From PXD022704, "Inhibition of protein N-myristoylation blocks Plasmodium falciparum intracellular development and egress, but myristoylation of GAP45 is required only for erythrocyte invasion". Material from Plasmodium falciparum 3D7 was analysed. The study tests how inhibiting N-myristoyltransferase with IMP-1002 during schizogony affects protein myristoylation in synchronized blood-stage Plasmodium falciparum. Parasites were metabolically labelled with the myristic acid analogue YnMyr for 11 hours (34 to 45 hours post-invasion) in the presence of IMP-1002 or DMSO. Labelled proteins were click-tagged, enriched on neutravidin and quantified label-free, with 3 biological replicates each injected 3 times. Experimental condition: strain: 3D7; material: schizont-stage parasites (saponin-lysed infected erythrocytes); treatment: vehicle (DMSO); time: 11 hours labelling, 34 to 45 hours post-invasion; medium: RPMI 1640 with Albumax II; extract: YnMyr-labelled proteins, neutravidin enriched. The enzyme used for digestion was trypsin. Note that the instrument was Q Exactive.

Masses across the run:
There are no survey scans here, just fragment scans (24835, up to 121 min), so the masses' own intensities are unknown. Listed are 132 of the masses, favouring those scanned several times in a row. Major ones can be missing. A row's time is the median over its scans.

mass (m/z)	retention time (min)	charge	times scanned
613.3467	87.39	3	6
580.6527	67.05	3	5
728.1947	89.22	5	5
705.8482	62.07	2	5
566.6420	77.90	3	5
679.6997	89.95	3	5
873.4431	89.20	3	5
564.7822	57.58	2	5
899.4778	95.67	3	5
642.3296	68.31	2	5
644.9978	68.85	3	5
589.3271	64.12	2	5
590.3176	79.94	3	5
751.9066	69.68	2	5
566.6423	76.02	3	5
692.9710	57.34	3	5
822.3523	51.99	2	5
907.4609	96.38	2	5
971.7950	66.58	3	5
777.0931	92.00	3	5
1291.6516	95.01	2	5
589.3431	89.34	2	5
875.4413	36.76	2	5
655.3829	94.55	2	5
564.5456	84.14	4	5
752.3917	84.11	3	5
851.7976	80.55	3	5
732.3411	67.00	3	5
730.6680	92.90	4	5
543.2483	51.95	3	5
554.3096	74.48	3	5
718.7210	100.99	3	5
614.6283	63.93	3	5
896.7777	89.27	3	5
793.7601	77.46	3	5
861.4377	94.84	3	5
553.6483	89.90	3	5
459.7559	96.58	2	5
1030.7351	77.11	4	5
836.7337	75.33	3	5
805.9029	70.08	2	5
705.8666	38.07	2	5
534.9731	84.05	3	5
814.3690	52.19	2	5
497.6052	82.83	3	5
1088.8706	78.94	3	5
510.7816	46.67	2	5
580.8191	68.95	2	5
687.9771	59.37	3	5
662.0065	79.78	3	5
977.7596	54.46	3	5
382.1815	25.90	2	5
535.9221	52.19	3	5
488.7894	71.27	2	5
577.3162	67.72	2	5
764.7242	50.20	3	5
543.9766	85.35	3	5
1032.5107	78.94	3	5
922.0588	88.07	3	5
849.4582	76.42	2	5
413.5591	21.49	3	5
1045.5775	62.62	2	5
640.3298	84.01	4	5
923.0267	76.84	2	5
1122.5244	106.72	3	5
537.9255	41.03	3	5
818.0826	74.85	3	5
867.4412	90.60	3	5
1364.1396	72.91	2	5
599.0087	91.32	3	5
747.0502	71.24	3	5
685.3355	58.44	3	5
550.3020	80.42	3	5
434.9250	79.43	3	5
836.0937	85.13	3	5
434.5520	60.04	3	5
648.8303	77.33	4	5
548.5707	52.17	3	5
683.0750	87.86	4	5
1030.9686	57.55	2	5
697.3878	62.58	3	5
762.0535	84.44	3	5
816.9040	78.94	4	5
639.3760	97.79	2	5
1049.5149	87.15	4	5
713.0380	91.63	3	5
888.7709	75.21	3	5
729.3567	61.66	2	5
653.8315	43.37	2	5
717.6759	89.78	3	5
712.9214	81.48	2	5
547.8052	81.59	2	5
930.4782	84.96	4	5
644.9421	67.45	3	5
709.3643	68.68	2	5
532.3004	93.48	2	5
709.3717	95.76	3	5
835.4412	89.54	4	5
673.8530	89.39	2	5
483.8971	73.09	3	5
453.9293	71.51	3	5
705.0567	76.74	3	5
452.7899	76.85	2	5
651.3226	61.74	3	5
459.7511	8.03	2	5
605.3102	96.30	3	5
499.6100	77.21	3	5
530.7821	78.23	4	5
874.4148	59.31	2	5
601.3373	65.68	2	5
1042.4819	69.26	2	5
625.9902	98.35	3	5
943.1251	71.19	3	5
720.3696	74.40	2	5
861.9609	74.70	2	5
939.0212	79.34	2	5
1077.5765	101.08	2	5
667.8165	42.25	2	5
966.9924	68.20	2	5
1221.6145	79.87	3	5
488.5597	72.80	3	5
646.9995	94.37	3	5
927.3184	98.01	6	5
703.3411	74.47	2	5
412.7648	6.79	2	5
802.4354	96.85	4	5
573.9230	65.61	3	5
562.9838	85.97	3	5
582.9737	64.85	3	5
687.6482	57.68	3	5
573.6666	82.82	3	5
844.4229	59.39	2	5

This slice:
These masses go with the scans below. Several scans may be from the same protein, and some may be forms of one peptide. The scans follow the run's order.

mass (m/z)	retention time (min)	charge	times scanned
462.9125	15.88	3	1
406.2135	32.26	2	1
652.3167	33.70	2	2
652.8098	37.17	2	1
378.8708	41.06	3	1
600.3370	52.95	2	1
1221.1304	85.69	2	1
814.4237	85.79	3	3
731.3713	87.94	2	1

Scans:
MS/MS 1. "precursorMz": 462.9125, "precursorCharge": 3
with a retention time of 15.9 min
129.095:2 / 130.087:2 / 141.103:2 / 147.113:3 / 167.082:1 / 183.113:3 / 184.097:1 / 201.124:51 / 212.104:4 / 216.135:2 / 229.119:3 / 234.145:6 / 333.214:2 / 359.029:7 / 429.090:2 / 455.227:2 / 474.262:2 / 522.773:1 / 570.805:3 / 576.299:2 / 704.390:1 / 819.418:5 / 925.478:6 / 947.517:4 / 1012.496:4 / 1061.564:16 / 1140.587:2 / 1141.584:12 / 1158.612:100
Peak assignments:
y1: 147.113
y2: 234.145
y3: 333.214
y5: 576.299
y6: 704.390
y7: 819.418
y8: 947.517
y8(2+): 474.262
y9: 1061.564
y10: 1158.612
b2: 229.119
b8: 925.478
y1-NH3: 130.087
y2-H2O: 216.135
y9-NH3(2+): 522.773
y10-NH3: 1141.584
y10-H2O(2+): 570.805
a2: 201.124
int PN: 212.104
int PNKD: 455.227
Best hit: DLPNKDKNEVSK - 0.99
Protein: Uncharacterized protein (PF3D7_1136200, Q8II02)

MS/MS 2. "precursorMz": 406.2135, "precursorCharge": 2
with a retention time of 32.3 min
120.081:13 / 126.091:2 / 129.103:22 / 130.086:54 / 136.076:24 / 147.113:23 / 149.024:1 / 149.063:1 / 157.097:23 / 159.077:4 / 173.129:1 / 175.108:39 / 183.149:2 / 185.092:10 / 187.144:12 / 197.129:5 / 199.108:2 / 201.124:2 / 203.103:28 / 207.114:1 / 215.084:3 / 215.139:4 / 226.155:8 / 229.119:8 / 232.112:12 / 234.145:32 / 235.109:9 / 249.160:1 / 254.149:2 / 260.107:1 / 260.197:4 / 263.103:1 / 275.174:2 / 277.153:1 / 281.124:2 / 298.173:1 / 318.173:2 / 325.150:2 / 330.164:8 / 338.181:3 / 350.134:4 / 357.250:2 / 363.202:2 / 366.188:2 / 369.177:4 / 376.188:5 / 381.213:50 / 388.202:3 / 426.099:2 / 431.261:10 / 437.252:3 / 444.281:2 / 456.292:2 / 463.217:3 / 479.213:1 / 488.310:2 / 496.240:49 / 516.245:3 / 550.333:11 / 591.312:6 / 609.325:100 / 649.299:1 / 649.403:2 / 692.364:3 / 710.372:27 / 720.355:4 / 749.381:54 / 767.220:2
Peak assignments:
y1: 147.113
y2: 234.145
y3: 381.213
y4: 496.240
y5: 609.325
y6: 710.372
b2: 203.103
y1-H2O: 129.103
y1-NH3: 130.086
y3-H2O: 363.202
y4-NH3: 479.213
y5-H2O: 591.312
y6-H2O: 692.364
b2-H2O: 185.092
b3-H2O: 298.173
a2: 175.108
int TL-CO: 187.144
int TL-H2O: 197.129
int LD-CO: 201.124
int FS-CO: 207.114
int TL: 215.139
int LD: 229.119
int FS: 235.109
int DF: 263.103
int TLD: 330.164
int DFS: 350.134
int LDF: 376.188
int LDFS: 463.217
imm. F: 120.081
Best hit: TTLDFSK - 0.99
Protein: Uncharacterized protein (PF3D7_1136200, Q8II02)

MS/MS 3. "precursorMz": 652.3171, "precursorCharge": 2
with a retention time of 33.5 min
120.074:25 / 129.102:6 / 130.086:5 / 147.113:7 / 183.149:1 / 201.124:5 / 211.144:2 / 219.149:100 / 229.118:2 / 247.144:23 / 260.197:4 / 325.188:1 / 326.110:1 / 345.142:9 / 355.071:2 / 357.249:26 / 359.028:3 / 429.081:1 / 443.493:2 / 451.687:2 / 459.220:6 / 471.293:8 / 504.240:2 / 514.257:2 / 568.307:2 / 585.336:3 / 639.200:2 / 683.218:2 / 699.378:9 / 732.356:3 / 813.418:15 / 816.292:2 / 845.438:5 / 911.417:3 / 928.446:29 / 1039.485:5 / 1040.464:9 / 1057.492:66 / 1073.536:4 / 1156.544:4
Peak assignments:
y1: 147.113
y2: 260.197
y3: 357.249
y4: 471.293
y5: 585.336
y6: 699.378
y7: 813.418
y8: 928.446
y9: 1057.492
b2: 247.144
y1-H2O: 129.102
y1-NH3: 130.086
y5-NH3: 568.307
y8-NH3: 911.417
y9-H2O: 1039.485
y9-NH3: 1040.464
a2: 219.149
int PL-CO: 183.149
int VE-CO: 201.124
int PL: 211.144
int VE: 229.118
int NPL: 325.188
Best hit: FVEDNNNNPLK - 0.99
Protein: Uncharacterized protein (PF3D7_1136200, Q8II02)

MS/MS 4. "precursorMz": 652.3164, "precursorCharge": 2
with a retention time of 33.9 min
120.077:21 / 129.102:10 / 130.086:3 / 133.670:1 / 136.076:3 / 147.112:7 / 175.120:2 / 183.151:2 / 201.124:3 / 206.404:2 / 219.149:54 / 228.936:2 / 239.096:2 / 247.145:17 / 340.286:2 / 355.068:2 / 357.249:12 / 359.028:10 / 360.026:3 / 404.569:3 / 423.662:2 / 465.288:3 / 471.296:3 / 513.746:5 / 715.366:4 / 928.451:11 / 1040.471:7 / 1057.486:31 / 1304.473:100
Same precursor as scan 3 and at about the same time. The peaks in common include that scan's b2, y1, y3, y4, y8 and y9.
Peak assignments:
y1: 147.112
y3: 357.249
y4: 471.296
y8: 928.451
y9: 1057.486
b2: 247.145
y1-H2O: 129.102
y1-NH3: 130.086
y9-NH3: 1040.471
a2: 219.149
Best hit: FVEDNNNNPLK - 0.99
Protein: Uncharacterized protein (PF3D7_1136200, Q8II02)

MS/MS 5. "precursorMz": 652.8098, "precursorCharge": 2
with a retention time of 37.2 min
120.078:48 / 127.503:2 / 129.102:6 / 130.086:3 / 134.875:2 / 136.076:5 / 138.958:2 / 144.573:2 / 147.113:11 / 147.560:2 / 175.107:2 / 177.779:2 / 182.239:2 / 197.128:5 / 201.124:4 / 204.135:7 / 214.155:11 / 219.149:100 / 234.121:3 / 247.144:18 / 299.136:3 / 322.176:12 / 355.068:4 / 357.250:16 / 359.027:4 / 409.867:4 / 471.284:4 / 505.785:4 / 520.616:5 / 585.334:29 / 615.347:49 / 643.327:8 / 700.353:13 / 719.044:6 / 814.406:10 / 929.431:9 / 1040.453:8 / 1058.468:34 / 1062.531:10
Relative to scan 3, this peptide measures about 0.99 Da heavier. Recurring here: that scan's b2, y1, y3, y4 and y5. Moved by the same mass: that scan's y6 to 700.353, y7 to 814.406, y8 to 929.431, y9 to 1058.468.
Peak assignments:
y1: 147.113
y3: 357.250
y4: 471.284
y5: 585.334
y6: 700.353
y7: 814.406
y8: 929.431
y9: 1058.468
b2: 247.144
y1-H2O: 129.102
y1-NH3: 130.086
y9-H2O: 1040.453
a2: 219.149
imm. F: 120.078
Best hit: FVEDNN(+0.98)NNPLK - 0.90; FVEDN(+0.98)NNNPLK - 0.05
The site of the modification is ambiguous.
Protein: Uncharacterized protein (PF3D7_1136200, Q8II02)

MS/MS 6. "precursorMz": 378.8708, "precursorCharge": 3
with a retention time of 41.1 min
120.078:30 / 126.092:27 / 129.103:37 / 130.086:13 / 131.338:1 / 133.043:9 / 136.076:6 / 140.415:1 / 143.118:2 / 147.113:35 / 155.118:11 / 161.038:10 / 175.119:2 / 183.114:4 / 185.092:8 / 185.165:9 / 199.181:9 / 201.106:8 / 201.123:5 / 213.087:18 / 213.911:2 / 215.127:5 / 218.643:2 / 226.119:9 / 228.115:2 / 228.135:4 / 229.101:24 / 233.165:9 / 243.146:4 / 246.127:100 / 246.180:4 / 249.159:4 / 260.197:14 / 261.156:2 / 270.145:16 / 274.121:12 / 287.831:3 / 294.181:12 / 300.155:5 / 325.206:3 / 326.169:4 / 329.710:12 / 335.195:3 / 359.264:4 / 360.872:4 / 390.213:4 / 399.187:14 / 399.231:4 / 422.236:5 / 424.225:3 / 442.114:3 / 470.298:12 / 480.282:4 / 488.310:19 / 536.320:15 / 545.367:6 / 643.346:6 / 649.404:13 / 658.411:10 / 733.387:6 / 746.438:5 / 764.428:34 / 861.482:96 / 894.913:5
Peak assignments:
y1: 147.113
y2: 294.181
y4: 536.320
y5: 649.404
y5(2+): 325.206
y6: 764.428
y7: 861.482
y7(3+): 287.831
b2: 274.121
y1-H2O: 129.103
y1-NH3: 130.086
y7-H2O(2+): 422.236
a1: 133.043
a2: 246.127
int PD-CO: 185.092
int PD: 213.087
int LN: 228.135
int NK: 243.146
int LPD: 326.169
int NKF: 390.213
Best hit: C(+57.02)LPDLNKFK - 0.98
Protein: Uncharacterized protein (PF3D7_1136200, Q8II02)

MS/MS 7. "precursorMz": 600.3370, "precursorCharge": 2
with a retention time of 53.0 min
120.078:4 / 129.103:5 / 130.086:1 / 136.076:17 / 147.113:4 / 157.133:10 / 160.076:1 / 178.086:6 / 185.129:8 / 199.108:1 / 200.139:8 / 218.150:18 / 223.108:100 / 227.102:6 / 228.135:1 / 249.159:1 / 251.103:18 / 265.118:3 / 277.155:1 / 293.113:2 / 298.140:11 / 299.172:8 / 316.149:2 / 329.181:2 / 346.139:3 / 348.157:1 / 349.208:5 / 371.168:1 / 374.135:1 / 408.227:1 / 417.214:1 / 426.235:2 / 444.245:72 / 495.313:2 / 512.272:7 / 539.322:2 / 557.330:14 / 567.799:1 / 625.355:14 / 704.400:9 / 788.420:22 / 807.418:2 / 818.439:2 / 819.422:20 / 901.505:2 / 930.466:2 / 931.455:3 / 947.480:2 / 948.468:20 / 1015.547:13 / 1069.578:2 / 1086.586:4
Peak assignments:
y1: 147.113
y3: 349.208
y4: 512.272
y5: 625.355
y6: 788.420
y7: 901.505
y8: 1015.547
y9: 1086.586
b2: 185.129
b3: 299.172
y1-H2O: 129.103
y1-NH3: 130.086
a2: 157.133
imm. Y: 136.076
Best hit: LANLYLYTTK - 0.99
Protein: Uncharacterized protein (PF3D7_1136200, Q8II02)
Probable second peptide in the scan: SYENFLPEAK, charge 2, m/z 599.29; its peaks: y2 218.150, b2 251.103, y4 444.245, y5 557.330, y6 704.400, y7 818.439, y8 947.480

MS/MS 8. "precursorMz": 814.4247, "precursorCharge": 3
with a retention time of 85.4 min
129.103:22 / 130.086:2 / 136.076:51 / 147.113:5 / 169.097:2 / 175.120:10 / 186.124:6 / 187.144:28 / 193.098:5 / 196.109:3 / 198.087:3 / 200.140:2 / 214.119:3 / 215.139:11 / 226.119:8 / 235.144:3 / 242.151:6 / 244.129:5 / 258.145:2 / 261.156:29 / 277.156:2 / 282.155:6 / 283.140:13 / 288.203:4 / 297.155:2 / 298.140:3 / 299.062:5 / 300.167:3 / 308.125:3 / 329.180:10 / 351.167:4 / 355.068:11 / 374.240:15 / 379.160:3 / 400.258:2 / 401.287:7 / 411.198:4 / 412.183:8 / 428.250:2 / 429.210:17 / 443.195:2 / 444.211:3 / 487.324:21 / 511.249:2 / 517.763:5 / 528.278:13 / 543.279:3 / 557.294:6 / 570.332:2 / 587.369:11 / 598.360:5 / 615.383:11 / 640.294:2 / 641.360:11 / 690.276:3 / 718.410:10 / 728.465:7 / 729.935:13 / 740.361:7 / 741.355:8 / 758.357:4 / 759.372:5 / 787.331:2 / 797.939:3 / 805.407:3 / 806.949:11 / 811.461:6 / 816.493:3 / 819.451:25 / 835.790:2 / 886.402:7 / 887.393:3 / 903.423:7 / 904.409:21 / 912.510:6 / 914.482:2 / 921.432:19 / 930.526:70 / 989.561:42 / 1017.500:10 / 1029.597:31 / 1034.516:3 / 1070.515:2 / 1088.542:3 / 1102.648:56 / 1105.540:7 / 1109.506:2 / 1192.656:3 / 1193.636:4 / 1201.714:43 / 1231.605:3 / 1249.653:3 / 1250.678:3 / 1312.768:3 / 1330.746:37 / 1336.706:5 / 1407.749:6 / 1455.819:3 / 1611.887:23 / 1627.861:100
Peak assignments:
y1: 147.113
y2: 261.156
y3: 374.240
y4: 487.324
y5: 615.383
y6: 728.465
y8: 930.526
y9: 1029.597
y10: 1192.656
y12: 1336.706
y13: 1407.749
b2: 215.139
b3: 329.180
b4: 428.250
b5: 543.279
b8: 921.432
b9: 1034.516
y1-H2O: 129.103
y1-NH3: 130.086
y2-NH3: 244.129
y5-NH3: 598.360
y8-H2O: 912.510
b6-NH3: 640.294
b7-H2O: 740.361
b8-H2O: 903.423
b8-NH3: 904.409
b9-NH3: 1017.500
b12-H2O: 1231.605
a2: 187.144
a4: 400.258
int SGY: 308.125
int NTY: 379.160
int DSLQ: 444.211
imm. Y: 136.076
Best hit: TLNVDNTYIASGYVDSLQLLNK - 0.99
Protein: Uncharacterized protein (PF3D7_1136200, Q8II02)

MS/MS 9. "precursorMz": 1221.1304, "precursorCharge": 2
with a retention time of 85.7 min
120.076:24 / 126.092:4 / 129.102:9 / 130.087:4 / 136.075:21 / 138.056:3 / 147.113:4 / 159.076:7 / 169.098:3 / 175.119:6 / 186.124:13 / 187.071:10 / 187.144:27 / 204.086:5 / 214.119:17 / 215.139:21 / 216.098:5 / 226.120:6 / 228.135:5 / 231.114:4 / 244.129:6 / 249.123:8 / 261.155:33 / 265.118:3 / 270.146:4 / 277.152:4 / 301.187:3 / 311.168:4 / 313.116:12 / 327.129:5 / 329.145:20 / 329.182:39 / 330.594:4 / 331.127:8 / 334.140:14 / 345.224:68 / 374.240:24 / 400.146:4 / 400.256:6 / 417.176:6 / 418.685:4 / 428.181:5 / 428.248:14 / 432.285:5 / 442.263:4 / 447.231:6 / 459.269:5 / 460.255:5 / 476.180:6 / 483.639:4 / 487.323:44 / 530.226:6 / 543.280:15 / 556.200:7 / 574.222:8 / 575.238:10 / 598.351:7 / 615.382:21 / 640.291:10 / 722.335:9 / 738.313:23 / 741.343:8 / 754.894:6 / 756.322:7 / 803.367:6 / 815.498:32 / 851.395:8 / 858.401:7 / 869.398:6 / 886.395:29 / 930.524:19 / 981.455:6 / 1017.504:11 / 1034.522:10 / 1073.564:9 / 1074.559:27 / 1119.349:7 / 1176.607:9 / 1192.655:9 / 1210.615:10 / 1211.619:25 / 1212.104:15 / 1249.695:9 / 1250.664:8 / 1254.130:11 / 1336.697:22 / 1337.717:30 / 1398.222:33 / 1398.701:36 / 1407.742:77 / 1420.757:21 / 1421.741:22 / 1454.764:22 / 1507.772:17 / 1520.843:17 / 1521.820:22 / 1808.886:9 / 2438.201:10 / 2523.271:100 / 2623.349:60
Same neutral mass as scan 8, in a different charge state and at about the same time. Shared peaks include scan 8's y2, y3, y4, y5, y8, y10, y12 and y13.
Peak assignments:
y1: 147.113
y2: 261.155
y3: 374.240
y4: 487.323
y5: 615.382
y7: 815.498
y8: 930.524
y10: 1192.655
y12: 1336.697
y13: 1407.742
y14: 1520.843
b2: 215.139
b3: 329.182
b4: 428.248
b5: 543.280
b9: 1034.522
y1-H2O: 129.102
y1-NH3: 130.087
y2-NH3: 244.129
y5-NH3: 598.351
b3-H2O: 311.168
b6-NH3: 640.291
b7-NH3: 741.343
b17-H2O: 1808.886
a2: 187.144
a3: 301.187
a4: 400.256
int ASG: 216.098
int DNT-H2O: 313.116
int NVD: 329.145
int DNT: 331.127
int SLQL: 442.263
imm. Y: 136.075
Best hit: TLNVDNTYIASGYVDSLQLLNK - 0.99
Protein: Uncharacterized protein (PF3D7_1136200, Q8II02)

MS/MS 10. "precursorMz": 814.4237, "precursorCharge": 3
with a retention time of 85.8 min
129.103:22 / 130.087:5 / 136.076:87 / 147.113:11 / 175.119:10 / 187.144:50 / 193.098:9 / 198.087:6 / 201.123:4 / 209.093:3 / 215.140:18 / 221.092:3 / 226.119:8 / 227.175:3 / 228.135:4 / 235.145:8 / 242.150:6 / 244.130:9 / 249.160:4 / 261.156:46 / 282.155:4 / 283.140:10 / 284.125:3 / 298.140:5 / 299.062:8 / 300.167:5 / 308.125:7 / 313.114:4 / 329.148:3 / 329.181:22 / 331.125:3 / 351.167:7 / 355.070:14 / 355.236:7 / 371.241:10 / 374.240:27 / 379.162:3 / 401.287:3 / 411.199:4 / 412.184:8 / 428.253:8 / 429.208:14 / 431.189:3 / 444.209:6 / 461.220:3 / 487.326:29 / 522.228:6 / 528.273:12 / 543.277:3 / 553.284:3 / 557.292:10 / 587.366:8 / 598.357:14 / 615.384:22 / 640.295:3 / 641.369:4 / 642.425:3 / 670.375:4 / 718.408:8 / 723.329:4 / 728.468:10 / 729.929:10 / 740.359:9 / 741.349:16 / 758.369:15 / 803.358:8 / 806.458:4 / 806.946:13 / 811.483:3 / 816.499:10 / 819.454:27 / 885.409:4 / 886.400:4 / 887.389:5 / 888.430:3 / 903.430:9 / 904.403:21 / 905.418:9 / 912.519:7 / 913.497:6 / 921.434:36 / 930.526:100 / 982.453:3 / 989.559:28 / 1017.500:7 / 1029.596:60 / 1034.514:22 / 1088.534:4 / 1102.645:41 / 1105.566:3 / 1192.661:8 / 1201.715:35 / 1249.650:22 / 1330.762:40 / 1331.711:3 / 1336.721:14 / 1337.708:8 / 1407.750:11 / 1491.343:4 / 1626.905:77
The same precursor as scan 8 and at about the same time. Recurring here: scan 8's y4, y5, y6, y8, y9, y10, y12 and y13.
Peak assignments:
y1: 147.113
y2: 261.156
y3: 374.240
y4: 487.326
y5: 615.384
y6: 728.468
y8: 930.526
y9: 1029.596
y10: 1192.661
y12: 1336.721
y13: 1407.750
b2: 215.140
b3: 329.181
b4: 428.253
b5: 543.277
b7: 758.369
b8: 921.434
b9: 1034.514
y1-H2O: 129.103
y1-NH3: 130.087
y2-NH3: 244.130
y5-NH3: 598.357
y8-H2O: 912.519
y8-NH3: 913.497
b6-NH3: 640.295
b7-H2O: 740.359
b7-NH3: 741.349
b8-H2O: 903.430
b8-NH3: 904.403
b9-NH3: 1017.500
b10-NH3: 1088.534
a2: 187.144
int GY-CO: 193.098
int SL: 201.123
int GY: 221.092
int LL: 227.175
int LN: 228.135
int LQ: 242.150
int SGY: 308.125
int DNT-H2O: 313.114
int NVD: 329.148
int DNT: 331.125
int LQL: 355.236
int NTY: 379.162
int DSLQ: 444.209
imm. Y: 136.076
Best hit: TLNVDNTYIASGYVDSLQLLNK - 0.99
Protein: Uncharacterized protein (PF3D7_1136200, Q8II02)

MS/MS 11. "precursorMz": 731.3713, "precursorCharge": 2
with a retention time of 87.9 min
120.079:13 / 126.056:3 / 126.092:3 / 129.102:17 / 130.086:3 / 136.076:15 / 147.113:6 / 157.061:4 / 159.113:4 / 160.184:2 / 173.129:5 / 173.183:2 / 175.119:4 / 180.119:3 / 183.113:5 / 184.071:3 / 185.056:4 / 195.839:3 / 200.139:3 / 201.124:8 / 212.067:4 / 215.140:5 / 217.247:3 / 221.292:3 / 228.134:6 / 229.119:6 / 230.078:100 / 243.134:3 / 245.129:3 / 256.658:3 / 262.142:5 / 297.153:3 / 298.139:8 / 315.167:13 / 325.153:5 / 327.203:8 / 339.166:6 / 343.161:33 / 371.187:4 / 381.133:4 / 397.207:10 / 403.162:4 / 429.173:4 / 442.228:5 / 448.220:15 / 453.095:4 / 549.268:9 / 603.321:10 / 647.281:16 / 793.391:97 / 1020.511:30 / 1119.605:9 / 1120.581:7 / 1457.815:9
Peak assignments:
y1: 147.113
y2: 262.142
y3: 448.220
y4: 549.268
y6: 793.391
y8: 1020.511
y9: 1119.605
b2: 230.078
b3: 343.161
b4: 442.228
y1-H2O: 129.102
y1-NH3: 130.086
b2-H2O: 212.067
b3-H2O: 325.153
a3: 315.167
int NI-CO: 200.139
int N(+0.98)L-CO: 201.124
int NI: 228.134
int N(+0.98)L: 229.119
int PF: 245.129
int LVN: 327.203
int TWD: 403.162
int PFTWD: 647.281
imm. F: 120.079
Best hit: NN(+0.98)LVNIPFTWDK - 0.55; N(+0.98)NLVNIPFTWDK - 0.45
The site of the modification is ambiguous.
Protein: Uncharacterized protein (PF3D7_1136200, Q8II02)

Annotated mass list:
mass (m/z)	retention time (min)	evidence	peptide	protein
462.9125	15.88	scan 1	DLPNKDKNEVSK	Uncharacterized protein (Q8II02)
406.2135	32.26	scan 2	TTLDFSK	Uncharacterized protein (Q8II02)
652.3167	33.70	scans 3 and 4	FVEDNNNNPLK	Uncharacterized protein (Q8II02)
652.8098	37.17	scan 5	FVEDNN(+0.98)NNPLK (site uncertain)	Uncharacterized protein (Q8II02)
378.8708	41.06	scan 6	C(+57.02)LPDLNKFK	Uncharacterized protein (Q8II02)
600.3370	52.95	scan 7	LANLYLYTTK	Uncharacterized protein (Q8II02)
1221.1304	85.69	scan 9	TLNVDNTYIASGYVDSLQLLNK	Uncharacterized protein (Q8II02)
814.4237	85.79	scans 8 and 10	TLNVDNTYIASGYVDSLQLLNK	Uncharacterized protein (Q8II02)
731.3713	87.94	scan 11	NN(+0.98)LVNIPFTWDK (site uncertain)	Uncharacterized protein (Q8II02)

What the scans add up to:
- Scans 1, 2, 3, 4, 5, 6, 7, 8, 9, 10 and 11: 7 peptides of Uncharacterized protein (PF3D7_1136200, Q8II02). These scans cover residues 402-451, 456-467 and 472-492 of its 679 residues.